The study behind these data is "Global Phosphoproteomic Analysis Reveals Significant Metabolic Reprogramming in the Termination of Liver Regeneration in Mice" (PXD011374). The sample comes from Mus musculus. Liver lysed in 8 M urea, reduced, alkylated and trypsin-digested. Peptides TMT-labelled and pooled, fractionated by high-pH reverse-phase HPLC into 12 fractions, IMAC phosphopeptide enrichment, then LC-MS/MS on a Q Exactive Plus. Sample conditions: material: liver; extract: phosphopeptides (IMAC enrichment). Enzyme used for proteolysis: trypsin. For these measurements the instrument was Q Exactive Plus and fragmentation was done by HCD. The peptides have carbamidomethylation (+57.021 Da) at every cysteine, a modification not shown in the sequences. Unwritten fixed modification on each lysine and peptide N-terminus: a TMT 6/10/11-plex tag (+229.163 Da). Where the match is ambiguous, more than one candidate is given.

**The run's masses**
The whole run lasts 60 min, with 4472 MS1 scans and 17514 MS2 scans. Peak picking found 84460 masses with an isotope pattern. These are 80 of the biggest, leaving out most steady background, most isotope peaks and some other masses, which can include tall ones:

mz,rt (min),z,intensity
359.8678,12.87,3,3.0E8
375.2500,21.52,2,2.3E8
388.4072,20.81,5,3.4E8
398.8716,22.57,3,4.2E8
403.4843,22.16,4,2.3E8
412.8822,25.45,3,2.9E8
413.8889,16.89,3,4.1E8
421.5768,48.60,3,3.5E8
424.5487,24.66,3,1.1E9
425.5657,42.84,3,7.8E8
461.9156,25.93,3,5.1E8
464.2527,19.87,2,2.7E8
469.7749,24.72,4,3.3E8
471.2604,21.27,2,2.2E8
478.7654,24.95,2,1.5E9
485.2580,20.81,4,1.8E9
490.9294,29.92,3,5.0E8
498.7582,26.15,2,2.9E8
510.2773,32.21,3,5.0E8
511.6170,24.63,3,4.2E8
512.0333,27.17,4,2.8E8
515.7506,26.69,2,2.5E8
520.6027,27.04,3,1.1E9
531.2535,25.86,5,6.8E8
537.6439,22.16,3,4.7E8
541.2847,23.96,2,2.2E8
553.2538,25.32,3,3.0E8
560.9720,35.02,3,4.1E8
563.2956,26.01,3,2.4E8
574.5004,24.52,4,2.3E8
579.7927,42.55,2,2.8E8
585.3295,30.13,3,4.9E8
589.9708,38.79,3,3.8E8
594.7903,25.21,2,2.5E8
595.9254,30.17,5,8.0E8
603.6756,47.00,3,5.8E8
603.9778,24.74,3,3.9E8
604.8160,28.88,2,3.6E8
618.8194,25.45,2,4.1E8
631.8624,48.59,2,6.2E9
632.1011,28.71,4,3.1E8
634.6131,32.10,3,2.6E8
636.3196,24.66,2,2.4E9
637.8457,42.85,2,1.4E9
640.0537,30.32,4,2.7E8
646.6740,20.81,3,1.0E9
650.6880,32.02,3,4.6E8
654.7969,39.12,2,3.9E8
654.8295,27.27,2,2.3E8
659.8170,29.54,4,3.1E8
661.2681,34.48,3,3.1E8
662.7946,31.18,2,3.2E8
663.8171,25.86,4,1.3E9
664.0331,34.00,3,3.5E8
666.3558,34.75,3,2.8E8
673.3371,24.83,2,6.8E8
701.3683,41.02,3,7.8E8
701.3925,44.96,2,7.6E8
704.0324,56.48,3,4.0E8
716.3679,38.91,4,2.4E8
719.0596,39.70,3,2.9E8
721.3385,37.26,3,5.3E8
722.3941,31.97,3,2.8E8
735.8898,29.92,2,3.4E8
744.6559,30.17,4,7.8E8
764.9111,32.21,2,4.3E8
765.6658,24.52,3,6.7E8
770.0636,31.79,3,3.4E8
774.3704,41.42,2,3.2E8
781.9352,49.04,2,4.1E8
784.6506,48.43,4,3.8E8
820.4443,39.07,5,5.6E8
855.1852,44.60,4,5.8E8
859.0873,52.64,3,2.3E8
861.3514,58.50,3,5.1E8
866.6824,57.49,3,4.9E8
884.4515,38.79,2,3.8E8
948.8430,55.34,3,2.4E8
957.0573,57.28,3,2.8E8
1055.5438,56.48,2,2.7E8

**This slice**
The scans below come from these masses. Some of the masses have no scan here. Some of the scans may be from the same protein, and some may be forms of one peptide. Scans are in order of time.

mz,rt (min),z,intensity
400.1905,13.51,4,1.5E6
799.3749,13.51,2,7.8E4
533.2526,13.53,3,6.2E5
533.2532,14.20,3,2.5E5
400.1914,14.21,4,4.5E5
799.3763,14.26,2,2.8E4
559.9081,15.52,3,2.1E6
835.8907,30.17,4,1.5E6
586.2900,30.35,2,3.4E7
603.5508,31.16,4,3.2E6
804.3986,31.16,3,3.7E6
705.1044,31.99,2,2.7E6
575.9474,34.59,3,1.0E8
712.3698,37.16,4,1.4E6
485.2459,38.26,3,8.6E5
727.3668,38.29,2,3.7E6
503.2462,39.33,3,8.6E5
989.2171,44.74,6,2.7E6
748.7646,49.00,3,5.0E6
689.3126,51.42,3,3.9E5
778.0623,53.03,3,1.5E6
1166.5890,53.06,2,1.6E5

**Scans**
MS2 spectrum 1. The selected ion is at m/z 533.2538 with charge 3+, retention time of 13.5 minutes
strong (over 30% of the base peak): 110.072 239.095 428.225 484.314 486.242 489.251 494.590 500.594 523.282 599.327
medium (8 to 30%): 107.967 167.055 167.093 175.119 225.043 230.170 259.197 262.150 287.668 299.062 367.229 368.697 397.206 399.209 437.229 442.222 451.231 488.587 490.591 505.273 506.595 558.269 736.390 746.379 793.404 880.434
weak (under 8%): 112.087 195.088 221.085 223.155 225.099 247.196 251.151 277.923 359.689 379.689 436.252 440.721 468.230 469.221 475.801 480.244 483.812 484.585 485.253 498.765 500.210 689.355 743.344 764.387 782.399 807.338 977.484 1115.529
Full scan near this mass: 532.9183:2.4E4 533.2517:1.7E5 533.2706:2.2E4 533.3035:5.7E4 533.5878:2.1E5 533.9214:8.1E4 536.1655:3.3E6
Peak identities: {"y1 +R": 175.12, "y2 +S": 262.15, "y3 +H": 399.21, "y4 +S": 486.24, "y5 +L": 599.33, "y6 +H": 736.39, "y6^2": 368.70, "y7 +G": 793.40, "y7^2": 397.21, "y8 +S": 880.43, "y8^2": 440.72, "y9 +P": 977.48, "y9^2": 489.25, "b1 +H": 367.23, "b7^2": 500.21, "y4-H2O": 468.23, "y4-NH3": 469.22, "y6-H2O^2": 359.69, "y9-H2O^2": 480.24, "b2-H3PO4": 436.25, "b3-H3PO4": 523.28, "b6-H3PO4": 764.39, "b7-H3PO4^2": 451.23, "p-H3PO4^3": 500.59, "internal GH-CO": 167.09, "internal GH": 195.09, "internal HL-CO": 223.16, "internal SH": 225.10, "internal HL": 251.15, "Imm-H": 110.07, "Imm-R-NH3": 112.09, "whole tag": 230.17}
Match: HS[+79.9663]SPSGHLSHSR
Probability: 55%
Next best: HSS[+79.9663]PSGHLSHSR (45%)
Localization is not certain.

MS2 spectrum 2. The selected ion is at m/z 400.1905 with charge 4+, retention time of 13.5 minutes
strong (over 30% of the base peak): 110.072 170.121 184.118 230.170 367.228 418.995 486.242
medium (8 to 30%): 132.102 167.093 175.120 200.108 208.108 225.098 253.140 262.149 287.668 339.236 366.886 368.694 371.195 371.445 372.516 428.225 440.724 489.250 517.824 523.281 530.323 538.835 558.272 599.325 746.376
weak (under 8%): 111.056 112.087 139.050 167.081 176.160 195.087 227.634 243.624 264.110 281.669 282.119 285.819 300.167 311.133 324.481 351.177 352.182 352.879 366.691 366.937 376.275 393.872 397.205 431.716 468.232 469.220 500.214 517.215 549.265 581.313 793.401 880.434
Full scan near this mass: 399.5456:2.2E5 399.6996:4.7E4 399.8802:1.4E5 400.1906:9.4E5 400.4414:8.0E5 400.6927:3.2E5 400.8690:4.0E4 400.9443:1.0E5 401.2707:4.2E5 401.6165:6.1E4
Peak identities: {"y1 +R": 175.12, "y2 +S": 262.15, "y3^2 +H": 200.11, "y4 +S": 486.24, "y4^2": 243.62, "y5 +L": 599.33, "y5^2": 300.17, "y6^2 +H": 368.69, "y7 +G": 793.40, "y7^2": 397.21, "y8 +S": 880.43, "y8^2": 440.72, "y9^2 +P": 489.25, "b1 +H": 367.23, "b1^2": 184.12, "b2^2 +S": 227.63, "b3^2 +S[+79.9663]": 311.13, "b7^2": 500.21, "y4-H2O": 468.23, "y4-NH3": 469.22, "y5-H2O": 581.31, "y8-H2O^2": 431.72, "b3-H3PO4": 523.28, "a1": 339.24, "internal GH-CO": 167.09, "internal GH": 195.09, "internal SH": 225.10, "internal SGH-H2O": 264.11, "internal SGH": 282.12, "Imm-H": 110.07, "Imm-R-NH3": 112.09, "whole tag": 230.17}
Match: HSS[+79.9663]PSGHLSHSR
Probability: 90%
Next best: HS[+79.9663]SPSGHLSHSR (5%)
Localization is not certain.

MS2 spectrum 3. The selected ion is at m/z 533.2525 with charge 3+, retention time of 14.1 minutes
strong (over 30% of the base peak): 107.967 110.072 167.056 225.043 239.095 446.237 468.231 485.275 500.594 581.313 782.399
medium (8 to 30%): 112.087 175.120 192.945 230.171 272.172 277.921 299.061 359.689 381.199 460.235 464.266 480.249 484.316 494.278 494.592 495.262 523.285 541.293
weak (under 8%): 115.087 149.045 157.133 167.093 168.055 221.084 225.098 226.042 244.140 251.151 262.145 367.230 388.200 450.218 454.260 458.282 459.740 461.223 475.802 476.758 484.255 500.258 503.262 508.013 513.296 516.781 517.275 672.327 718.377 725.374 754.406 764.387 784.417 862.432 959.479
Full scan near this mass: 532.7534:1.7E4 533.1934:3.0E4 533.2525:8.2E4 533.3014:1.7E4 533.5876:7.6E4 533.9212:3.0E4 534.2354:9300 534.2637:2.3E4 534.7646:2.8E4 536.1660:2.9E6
Peak identities: {"y1 +R": 175.12, "b1 +H": 367.23, "b2 +S": 454.26, "b3 +S": 541.29, "b5 +PS": 725.37, "b6 +G": 782.40, "b7^2 +H": 460.24, "b8^2 +L": 516.78, "y2-H3PO4": 244.14, "y3-H3PO4": 381.20, "y4-H3PO4": 468.23, "y5-H3PO4": 581.31, "y6-H3PO4": 718.38, "y6-H3PO4^2": 359.69, "y7-H3PO4^2": 388.20, "y8-H3PO4": 862.43, "y9-H3PO4": 959.48, "y9-H3PO4^2": 480.25, "b3-H2O": 523.29, "b3-H2O^2": 262.15, "b6-H2O": 764.39, "a3": 513.30, "a6": 754.41, "p-H3PO4^3": 500.59, "internal SH": 225.10, "internal HL": 251.15, "Imm-H": 110.07, "Imm-R-NH3": 112.09, "whole tag": 230.17}
Match: HSSPSGHLSHS[+79.9663]R
Probability: 95%

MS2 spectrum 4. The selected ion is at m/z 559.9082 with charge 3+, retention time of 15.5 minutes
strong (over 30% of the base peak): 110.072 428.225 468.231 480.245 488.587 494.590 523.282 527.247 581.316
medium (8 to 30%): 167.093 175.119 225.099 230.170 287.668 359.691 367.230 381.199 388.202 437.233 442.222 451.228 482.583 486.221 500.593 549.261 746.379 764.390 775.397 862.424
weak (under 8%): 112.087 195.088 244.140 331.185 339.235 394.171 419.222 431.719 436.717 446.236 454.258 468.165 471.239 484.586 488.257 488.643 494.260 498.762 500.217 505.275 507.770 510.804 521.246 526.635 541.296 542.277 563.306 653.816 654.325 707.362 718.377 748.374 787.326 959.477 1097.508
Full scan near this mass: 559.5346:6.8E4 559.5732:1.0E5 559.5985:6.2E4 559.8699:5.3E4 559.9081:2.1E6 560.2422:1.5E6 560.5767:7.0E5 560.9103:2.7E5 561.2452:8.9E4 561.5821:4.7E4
Relative to scan 3, this peptide measures about 79.97 Da heavier. The peaks in common include scan 3's b1, b2 and y1. Moved by the same mass, divided by the ion's charge: that scan's b7^2 to 500.22.
Peak identities: {"y1 +R": 175.12, "b1 +H": 367.23, "b2 +S": 454.26, "b7^2": 500.22, "y2-H3PO4": 244.14, "y3-H3PO4": 381.20, "y4-H3PO4": 468.23, "y5-H3PO4": 581.32, "y6-H3PO4": 718.38, "y6-H3PO4^2": 359.69, "y7-H3PO4": 775.40, "y7-H3PO4^2": 388.20, "y8-H3PO4": 862.42, "y8-H3PO4^2": 431.72, "y9-H3PO4": 959.48, "y9-H3PO4^2": 480.25, "b3-H3PO4": 523.28, "b5-H3PO4": 707.36, "b5-H2O": 787.33, "b5-H2O^2": 394.17, "b6-H3PO4": 764.39, "b7-H3PO4^2": 451.23, "b8-H3PO4^2": 507.77, "a1": 339.24, "p-H3PO4^3": 527.25, "internal GH-CO": 167.09, "internal GH": 195.09, "internal SH": 225.10, "Imm-H": 110.07, "Imm-R-NH3": 112.09, "whole tag": 230.17}
Match: HSS[+79.9663]PSGHLSHS[+79.9663]R
Probability: 95%

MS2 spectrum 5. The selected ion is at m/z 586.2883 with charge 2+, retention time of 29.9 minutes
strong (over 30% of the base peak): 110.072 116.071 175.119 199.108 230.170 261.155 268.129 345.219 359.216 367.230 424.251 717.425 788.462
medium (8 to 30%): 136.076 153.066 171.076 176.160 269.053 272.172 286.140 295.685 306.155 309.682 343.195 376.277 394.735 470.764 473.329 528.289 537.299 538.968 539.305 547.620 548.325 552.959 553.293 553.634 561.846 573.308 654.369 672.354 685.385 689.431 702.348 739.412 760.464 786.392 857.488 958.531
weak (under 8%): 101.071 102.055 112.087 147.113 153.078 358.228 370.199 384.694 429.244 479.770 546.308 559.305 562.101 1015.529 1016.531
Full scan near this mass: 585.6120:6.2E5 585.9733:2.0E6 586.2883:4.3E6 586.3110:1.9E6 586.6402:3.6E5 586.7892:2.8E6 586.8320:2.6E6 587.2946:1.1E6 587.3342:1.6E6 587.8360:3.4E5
Peak identities: {"y1 +P": 116.07, "b1 +H": 367.23, "b2 +G": 424.25, "b4^2 +PP": 309.68, "b5 +V": 717.43, "b5^2": 359.22, "b6 +A": 788.46, "b6^2": 394.74, "y2-H3PO4": 199.11, "y3-H3PO4": 286.14, "y6-H3PO4": 553.29, "b7-H2O": 857.49, "b7-H2O^2": 429.24, "b8-H3PO4": 958.53, "b8-H3PO4^2": 479.77, "a5": 689.43, "a6": 760.46, "p-H3PO4^2": 537.30, "internal ST[+79.9663]": 269.05, "Imm-H": 110.07, "whole tag": 230.17}
Match: HGPPVAST[+79.9663]P
Probability: 75%
Next best: HGPPVAS[+79.9663]TP (20%)
Localization is not certain.

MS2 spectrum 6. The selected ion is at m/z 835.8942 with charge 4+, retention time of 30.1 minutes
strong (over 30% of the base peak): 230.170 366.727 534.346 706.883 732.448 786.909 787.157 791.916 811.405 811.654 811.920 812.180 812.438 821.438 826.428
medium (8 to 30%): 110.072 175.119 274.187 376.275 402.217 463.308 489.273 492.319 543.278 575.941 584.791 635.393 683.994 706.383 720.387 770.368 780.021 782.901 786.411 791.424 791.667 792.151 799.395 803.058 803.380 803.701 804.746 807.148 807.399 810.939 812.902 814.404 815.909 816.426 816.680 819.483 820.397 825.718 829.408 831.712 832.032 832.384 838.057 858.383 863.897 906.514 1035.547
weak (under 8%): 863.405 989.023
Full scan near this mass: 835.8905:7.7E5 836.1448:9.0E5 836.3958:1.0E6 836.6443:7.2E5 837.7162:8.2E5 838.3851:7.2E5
Peak identities: {"y1 +K": 376.28, "y2 +S": 463.31, "y3 +A": 534.35, "y4 +T": 635.39, "y5 +P": 732.45, "y5^2": 366.73, "y6 +S": 819.48, "y7 +S": 906.51, "y8 +E": 1035.55, "y20^3": 838.06, "b2 +CV": 489.27, "b5 +PQD": 829.41, "y17-H3PO4^2": 989.02, "b8-H3PO4^2": 584.79, "b12-H3PO4^2": 863.41, "p-H3PO4^4": 811.41, "Imm-H": 110.07, "whole tag": 230.17, "p-H3PO4^4 13C": 811.65}
Match: CVPQDNRS[+79.9663]PHRS[+79.9663]PVQSAESSPTASK
Probability: 90%
Next best: CVPQDNRS[+79.9663]PHRSPVQS[+79.9663]AESSPTASK (5%)
Localization is not certain.

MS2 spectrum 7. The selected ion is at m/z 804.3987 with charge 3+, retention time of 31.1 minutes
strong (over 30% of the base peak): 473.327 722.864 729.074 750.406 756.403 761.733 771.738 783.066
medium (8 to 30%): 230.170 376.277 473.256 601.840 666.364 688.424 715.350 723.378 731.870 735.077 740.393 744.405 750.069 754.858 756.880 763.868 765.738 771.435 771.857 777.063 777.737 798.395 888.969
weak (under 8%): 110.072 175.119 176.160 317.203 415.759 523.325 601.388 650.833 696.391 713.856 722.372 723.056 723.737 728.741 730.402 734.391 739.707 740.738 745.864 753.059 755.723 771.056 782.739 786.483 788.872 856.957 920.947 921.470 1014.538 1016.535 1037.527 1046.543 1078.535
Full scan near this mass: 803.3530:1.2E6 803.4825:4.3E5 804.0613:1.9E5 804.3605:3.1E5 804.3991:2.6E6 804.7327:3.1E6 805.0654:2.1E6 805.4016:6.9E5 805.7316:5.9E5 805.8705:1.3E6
Peak identities: {"y1 +K": 376.28, "y2 +P": 473.33, "y3 +Q": 601.39, "y4 +S": 688.42, "b1 +S": 317.20, "b8^2": 650.83, "b9^2 +E": 715.35, "b10^2 +M[+15.9949]": 788.87, "b3-H3PO4": 473.26, "b4-H3PO4^2": 415.76, "b8-H3PO4^2": 601.84, "b9-H3PO4^2": 666.36, "b13-H3PO4^2": 920.95, "p-H3PO4^3": 771.74, "p-CH4SO^3": 783.07, "p-H2O^3": 798.40, "whole tag": 230.17}
Match: SSS[+79.9663]KGSVEEM[+15.9949]M[+15.9949]SQPK
Probability: 50%
Next best: SS[+79.9663]SKGSVEEM[+15.9949]M[+15.9949]SQPK (40%); SSSKGS[+79.9663]VEEM[+15.9949]M[+15.9949]SQPK (5%)
Localization is not certain.

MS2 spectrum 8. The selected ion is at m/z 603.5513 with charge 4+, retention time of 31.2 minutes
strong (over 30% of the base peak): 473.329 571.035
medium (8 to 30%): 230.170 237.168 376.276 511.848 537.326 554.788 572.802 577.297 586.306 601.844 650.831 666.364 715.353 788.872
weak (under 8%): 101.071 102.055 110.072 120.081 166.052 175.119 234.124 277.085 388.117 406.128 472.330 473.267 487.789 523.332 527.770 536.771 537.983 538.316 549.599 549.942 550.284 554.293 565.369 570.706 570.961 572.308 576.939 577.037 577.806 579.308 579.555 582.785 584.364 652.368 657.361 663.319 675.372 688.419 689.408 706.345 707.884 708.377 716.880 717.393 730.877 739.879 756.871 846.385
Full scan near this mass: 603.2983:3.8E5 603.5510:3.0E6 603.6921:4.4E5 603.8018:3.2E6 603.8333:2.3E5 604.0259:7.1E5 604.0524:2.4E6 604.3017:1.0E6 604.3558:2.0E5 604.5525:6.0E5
Peak identities: {"y1 +K": 376.28, "y2 +P": 473.33, "y2^2": 237.17, "y4 +SQ": 688.42, "b6^2": 536.77, "b7^2 +V": 586.31, "b8^2 +E": 650.83, "b9^2 +E": 715.35, "b10^2 +M[+15.9949]": 788.87, "y3-NH3": 584.36, "b6-H3PO4^2": 487.79, "b6-H2O^2": 527.77, "b7-H3PO4^2": 537.33, "b8-H3PO4^2": 601.84, "b9-H3PO4^2": 666.36, "b9-H2O^2": 706.35, "b10-H3PO4^2": 739.88, "internal EM[+15.9949]": 277.09, "internal EEM[+15.9949]-H2O": 388.12, "internal EEM[+15.9949]": 406.13, "Imm-Q": 101.07, "Imm-E": 102.06, "whole tag": 230.17}
Match: SSSKGS[+79.9663]VEEM[+15.9949]M[+15.9949]SQPK
Probability: 30%
Next best: S[+79.9663]SSKGSVEEM[+15.9949]M[+15.9949]SQPK (25%); SS[+79.9663]SKGSVEEM[+15.9949]M[+15.9949]SQPK (20%); SSS[+79.9663]KGSVEEM[+15.9949]M[+15.9949]SQPK (15%)
Localization is not certain.

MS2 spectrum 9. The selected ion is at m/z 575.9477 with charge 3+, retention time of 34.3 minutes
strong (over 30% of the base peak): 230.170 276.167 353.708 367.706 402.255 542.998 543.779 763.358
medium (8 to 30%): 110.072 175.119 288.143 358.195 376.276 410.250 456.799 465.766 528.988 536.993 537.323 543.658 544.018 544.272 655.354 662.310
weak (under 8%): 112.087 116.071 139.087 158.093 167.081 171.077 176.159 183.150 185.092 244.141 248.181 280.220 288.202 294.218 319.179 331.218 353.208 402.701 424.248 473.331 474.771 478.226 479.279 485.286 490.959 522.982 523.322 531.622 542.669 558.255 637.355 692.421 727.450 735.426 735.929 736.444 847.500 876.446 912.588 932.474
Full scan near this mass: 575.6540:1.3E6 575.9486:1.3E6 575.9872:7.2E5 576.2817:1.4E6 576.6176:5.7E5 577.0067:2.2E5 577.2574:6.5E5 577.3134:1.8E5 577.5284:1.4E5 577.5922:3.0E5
Peak identities: {"y1 +R": 175.12, "y2 +T": 276.17, "y4 +SD": 478.23, "y5^2 +P": 288.14, "y6 +S": 662.31, "y7 +T": 763.36, "y8 +L": 876.45, "b1 +T": 331.22, "b2 +A": 402.26, "y1-NH3": 158.09, "y5-NH3": 558.26, "Imm-R-NH3": 112.09, "whole tag": 230.17}
Match: TAPSS[+79.9663]PLTSPSDTR
Probability: 75%
Next best: TAPS[+79.9663]SPLTSPSDTR (20%)
Localization is not certain.

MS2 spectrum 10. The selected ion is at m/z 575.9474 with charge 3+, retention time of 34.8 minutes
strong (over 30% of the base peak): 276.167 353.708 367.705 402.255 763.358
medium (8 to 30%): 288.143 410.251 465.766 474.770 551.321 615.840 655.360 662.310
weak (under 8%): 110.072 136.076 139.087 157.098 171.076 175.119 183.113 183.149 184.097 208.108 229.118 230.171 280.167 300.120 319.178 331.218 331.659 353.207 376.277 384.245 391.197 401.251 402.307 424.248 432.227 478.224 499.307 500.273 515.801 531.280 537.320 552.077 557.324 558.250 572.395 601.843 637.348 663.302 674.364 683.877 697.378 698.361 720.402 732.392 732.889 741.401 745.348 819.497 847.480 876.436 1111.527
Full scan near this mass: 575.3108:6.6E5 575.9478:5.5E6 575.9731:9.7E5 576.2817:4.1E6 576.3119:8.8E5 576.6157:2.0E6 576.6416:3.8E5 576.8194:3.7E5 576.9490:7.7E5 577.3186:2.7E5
Peak identities: {"y1 +R": 175.12, "y2 +T": 276.17, "y3 +D": 391.20, "y4 +S": 478.22, "y5^2 +P": 288.14, "y6 +S": 662.31, "y6^2": 331.66, "y7 +T": 763.36, "y8 +L": 876.44, "b1 +T": 331.22, "b2 +A": 402.26, "b3 +P": 499.31, "y5-NH3": 558.25, "y7-H2O": 745.35, "b2-H2O": 384.25, "b5-H3PO4": 655.36, "internal PSD": 300.12, "whole tag": 230.17}
Match: TAPSS[+79.9663]PLTSPSDTR
Probability: 75%
Next best: TAPS[+79.9663]SPLTSPSDTR (25%)
Localization is not certain.

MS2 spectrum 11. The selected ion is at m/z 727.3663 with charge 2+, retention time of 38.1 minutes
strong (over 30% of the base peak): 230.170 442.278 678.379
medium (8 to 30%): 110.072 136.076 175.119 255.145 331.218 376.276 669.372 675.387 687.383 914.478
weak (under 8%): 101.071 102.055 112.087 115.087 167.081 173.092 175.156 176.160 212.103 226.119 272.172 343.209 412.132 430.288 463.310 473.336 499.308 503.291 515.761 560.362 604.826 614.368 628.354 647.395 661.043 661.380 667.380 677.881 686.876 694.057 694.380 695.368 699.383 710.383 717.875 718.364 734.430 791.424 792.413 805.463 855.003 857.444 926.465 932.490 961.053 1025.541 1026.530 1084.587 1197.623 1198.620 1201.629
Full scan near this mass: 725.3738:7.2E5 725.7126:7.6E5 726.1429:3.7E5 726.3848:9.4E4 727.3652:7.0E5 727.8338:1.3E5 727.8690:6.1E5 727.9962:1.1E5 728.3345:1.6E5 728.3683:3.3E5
Peak identities: {"y1 +R": 175.12, "y2 +P": 272.17, "y3 +A": 343.21, "y4 +V": 442.28, "y7 +AAD": 699.38, "y9 +AS": 857.44, "b1 +T": 331.22, "b2 +V": 430.29, "y2-NH3": 255.15, "y10-H3PO4": 926.47, "y11-H3PO4": 1025.54, "b3-H3PO4": 499.31, "b8-H3PO4": 914.48, "b10-H3PO4": 1084.59, "p-H3PO4^2": 678.38, "p-H2O^2": 718.36, "Imm-R-NH3": 112.09, "whole tag": 230.17}
Match: TVS[+79.9663]ASAADVAPR
Probability: 98%

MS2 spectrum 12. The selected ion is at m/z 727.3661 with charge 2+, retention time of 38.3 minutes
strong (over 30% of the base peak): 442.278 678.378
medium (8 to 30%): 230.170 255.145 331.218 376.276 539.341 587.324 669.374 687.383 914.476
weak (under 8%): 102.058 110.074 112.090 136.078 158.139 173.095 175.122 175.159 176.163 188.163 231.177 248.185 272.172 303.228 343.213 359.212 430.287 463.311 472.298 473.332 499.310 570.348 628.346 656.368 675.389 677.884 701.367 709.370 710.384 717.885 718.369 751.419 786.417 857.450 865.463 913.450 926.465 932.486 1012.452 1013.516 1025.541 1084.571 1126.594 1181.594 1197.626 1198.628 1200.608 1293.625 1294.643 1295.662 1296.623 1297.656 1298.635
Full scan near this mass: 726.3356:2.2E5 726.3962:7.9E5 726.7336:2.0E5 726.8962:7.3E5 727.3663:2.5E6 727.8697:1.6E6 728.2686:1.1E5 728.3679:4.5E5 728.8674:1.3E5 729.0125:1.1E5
Same precursor as scan 11 and at about the same time. Recurring here: that scan's b1, b2, y1, y2, y3, y4 and y9.
Peak identities: {"y1 +R": 175.12, "y2 +P": 272.17, "y3 +A": 343.21, "y4 +V": 442.28, "y6 +AD": 628.35, "y8 +SA": 786.42, "y9 +A": 857.45, "b1 +T": 331.22, "b2 +V": 430.29, "b8": 1012.45, "y2-NH3": 255.15, "y10-H3PO4": 926.47, "y11-H3PO4": 1025.54, "b3-H3PO4": 499.31, "b4-H3PO4": 570.35, "b8-H3PO4": 914.48, "b10-H3PO4": 1084.57, "a1": 303.23, "p-H3PO4^2": 678.38, "p-H2O^2": 718.37, "whole tag": 230.17}
Match: TVS[+79.9663]ASAADVAPR
Probability: 99%

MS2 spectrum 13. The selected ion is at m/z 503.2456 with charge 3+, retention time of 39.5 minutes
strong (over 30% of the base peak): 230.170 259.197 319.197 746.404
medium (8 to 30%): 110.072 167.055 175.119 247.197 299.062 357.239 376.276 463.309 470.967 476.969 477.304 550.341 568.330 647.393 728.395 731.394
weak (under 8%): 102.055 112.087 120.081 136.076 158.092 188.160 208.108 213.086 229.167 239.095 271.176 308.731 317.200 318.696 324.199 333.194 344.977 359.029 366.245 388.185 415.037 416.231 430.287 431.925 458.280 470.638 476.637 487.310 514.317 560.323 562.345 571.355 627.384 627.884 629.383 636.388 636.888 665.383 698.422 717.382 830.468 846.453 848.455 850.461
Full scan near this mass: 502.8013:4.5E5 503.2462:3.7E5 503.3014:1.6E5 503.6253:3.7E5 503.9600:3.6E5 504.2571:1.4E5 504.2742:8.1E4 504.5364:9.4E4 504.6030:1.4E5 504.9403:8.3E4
Peak identities: {"y1 +K": 376.28, "y2 +S": 463.31, "y3 +S": 550.34, "y4 +P": 647.39, "y4^2": 324.20, "b1 +S": 317.20, "b2 +L": 430.29, "y4-H2O": 629.38, "whole tag": 230.17}
Match: SLS[+79.9663]S[+79.9663]PPSSK
Probability: 90%

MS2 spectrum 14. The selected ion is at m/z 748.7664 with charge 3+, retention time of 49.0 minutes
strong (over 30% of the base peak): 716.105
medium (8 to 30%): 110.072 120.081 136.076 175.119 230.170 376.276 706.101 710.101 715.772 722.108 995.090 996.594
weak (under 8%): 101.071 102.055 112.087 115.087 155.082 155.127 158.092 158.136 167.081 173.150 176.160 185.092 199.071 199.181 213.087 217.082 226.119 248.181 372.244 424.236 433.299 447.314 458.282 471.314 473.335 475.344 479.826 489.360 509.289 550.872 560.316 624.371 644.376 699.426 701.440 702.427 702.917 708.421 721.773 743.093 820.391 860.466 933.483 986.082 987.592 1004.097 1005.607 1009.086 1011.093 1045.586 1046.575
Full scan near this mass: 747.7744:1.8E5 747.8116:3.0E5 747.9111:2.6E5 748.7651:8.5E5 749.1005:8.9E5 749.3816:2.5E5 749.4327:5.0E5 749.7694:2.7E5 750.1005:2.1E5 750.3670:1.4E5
Peak identities: {"y1 +R": 175.12, "y6": 560.32, "y8 +ME": 820.39, "y9 +I": 933.48, "y10 +L": 1046.58, "y11^2 +K": 702.43, "y1-NH3": 158.09, "b3-H3PO4^2": 372.24, "b4-H3PO4^2": 550.87, "p-H3PO4^3": 716.11, "p-NH3^3": 743.09, "Imm-E": 102.06, "Imm-R-NH3": 112.09, "whole tag": 230.17}
Match: KSS[+79.9663]KLIMELTGGGR
Probability: 45%
Next best: KS[+79.9663]SKLIMELTGGGR (40%)
Localization is not certain.

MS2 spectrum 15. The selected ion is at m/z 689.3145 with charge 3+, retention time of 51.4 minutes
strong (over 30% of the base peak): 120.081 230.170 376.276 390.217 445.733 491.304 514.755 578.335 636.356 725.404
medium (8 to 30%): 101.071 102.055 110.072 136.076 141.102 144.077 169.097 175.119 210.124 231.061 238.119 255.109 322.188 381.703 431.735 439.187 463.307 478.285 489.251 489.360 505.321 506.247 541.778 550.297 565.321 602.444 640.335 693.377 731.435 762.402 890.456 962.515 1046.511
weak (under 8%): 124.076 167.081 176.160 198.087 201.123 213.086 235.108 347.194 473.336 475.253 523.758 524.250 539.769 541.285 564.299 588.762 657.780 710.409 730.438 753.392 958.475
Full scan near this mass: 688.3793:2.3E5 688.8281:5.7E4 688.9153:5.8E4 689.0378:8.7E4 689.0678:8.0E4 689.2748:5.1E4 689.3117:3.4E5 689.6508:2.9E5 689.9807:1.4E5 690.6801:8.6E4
Peak identities: {"y1 +K": 376.28, "y2 +D": 491.30, "y3 +S": 578.34, "y4 +F": 725.40, "b2 +TF": 478.29, "b3 +S": 565.32, "b4 +A": 636.36, "b5 +G": 693.38, "b6-H3PO4": 762.40, "b7-H3PO4": 890.46, "internal FS": 235.11, "Imm-Q": 101.07, "Imm-F": 120.08, "whole tag": 230.17}
Match: TFSAGS[+79.9663]QSS[+79.9663]VFSDK
Probability: 80%
Next best: TFSAGS[+79.9663]QS[+79.9663]SVFSDK (20%)
Localization is not certain.

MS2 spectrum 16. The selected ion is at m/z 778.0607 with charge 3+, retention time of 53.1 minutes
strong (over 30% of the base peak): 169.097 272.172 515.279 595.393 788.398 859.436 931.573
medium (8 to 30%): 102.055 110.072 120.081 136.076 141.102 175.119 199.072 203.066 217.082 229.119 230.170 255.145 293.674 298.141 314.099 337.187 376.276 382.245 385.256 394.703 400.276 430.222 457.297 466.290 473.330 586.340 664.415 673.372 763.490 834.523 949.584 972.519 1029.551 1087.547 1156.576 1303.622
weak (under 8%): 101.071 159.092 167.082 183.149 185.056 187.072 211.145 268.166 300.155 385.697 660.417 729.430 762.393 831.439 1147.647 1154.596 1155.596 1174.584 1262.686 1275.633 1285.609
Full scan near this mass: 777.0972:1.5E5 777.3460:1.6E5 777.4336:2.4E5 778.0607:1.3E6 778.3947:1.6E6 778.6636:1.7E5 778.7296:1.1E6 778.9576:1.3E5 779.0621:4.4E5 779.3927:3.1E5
Peak identities: {"y1 +R": 175.12, "y2 +P": 272.17, "y3 +L": 385.26, "y5 +PL": 595.39, "y6 +S[+79.9663]": 762.39, "y9 +PAV": 1029.55, "y9^2": 515.28, "b2 +GL": 400.28, "b3 +G": 457.30, "b4 +E": 586.34, "b5 +S": 673.37, "b6 +D": 788.40, "b7 +A": 859.44, "b8 +L": 972.52, "b9 +D": 1087.55, "b10 +S": 1174.58, "b11 +E": 1303.62, "y2-NH3": 255.15, "y6-H3PO4": 664.42, "y7-H3PO4": 763.49, "y7-H3PO4^2": 382.25, "y8-H3PO4": 834.52, "y9-H3PO4": 931.57, "y9-H3PO4^2": 466.29, "y11-H3PO4": 1147.65, "b10-H2O": 1156.58, "b11-H2O": 1285.61, "a7": 831.44, "a11": 1275.63, "internal PA-CO": 141.10, "internal PA": 169.10, "internal PL-CO": 183.15, "internal SD-H2O": 185.06, "internal GE": 187.07, "internal ES-H2O": 199.07, "internal SD": 203.07, "internal PL": 211.15, "internal ES": 217.08, "internal LD": 229.12, "internal PAV": 268.17, "internal EPA": 298.14, "internal LGE": 300.16, "Imm-E": 102.06, "whole tag": 230.17}
Match: GLGESDALDSEPAVS[+79.9663]PLLPR
Probability: 99%

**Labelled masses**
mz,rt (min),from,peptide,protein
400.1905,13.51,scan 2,HSS[+79.9663]PSGHLSHSR (site uncertain),Tex2
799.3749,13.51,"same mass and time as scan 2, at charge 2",HSS[+79.9663]PSGHLSHSR (site uncertain),Tex2
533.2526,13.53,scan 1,HS[+79.9663]SPSGHLSHSR (site uncertain),Tex2
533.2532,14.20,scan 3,HSSPSGHLSHS[+79.9663]R,Tex2
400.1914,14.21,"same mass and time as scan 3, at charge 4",HSSPSGHLSHS[+79.9663]R,Tex2
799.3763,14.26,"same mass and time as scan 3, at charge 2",HSSPSGHLSHS[+79.9663]R,Tex2
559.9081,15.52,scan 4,HSS[+79.9663]PSGHLSHS[+79.9663]R,Tex2
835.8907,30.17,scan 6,CVPQDNRS[+79.9663]PHRS[+79.9663]PVQSAESSPTASK (site uncertain),Tex2
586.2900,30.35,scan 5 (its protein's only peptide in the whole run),HGPPVAST[+79.9663]P (site uncertain),Rasip1 (rests on one peptide)
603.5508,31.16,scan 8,SSSKGS[+79.9663]VEEM[+15.9949]M[+15.9949]SQPK (site uncertain),Tex2
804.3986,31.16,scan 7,SSS[+79.9663]KGSVEEM[+15.9949]M[+15.9949]SQPK (site uncertain),Tex2
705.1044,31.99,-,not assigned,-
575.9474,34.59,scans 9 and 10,TAPSS[+79.9663]PLTSPSDTR (site uncertain),Tex2
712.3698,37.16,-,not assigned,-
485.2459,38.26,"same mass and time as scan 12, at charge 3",TVS[+79.9663]ASAADVAPR,Ptpn21
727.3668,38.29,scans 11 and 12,TVS[+79.9663]ASAADVAPR,Ptpn21
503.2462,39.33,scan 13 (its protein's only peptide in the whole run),SLS[+79.9663]S[+79.9663]PPSSK,Nfib (rests on one peptide)
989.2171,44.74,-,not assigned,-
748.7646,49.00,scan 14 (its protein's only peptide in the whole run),KSS[+79.9663]KLIMELTGGGR (site uncertain),Myoz1 (rests on one peptide)
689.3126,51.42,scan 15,TFSAGS[+79.9663]QSS[+79.9663]VFSDK (site uncertain),Ptpn21
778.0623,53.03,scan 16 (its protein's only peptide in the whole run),GLGESDALDSEPAVS[+79.9663]PLLPR,Abl1 (rests on one peptide)
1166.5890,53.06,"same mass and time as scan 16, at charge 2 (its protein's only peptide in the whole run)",GLGESDALDSEPAVS[+79.9663]PLLPR,Abl1 (rests on one peptide)

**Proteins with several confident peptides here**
- Scans 1, 2, 3, 4, 6, 7, 8, 9 and 10: 4 peptides of Testis-expressed protein 2 (Tex2, Q6ZPJ0). These scans cover residues 261-274, 735-761 and 784-808 of its 1128 residues.
- Scans 11, 12 and 15: 2 peptides of Tyrosine-protein phosphatase non-receptor type 21 (Ptpn21, Q62136). These scans cover residues 656-681 of its 1176 residues.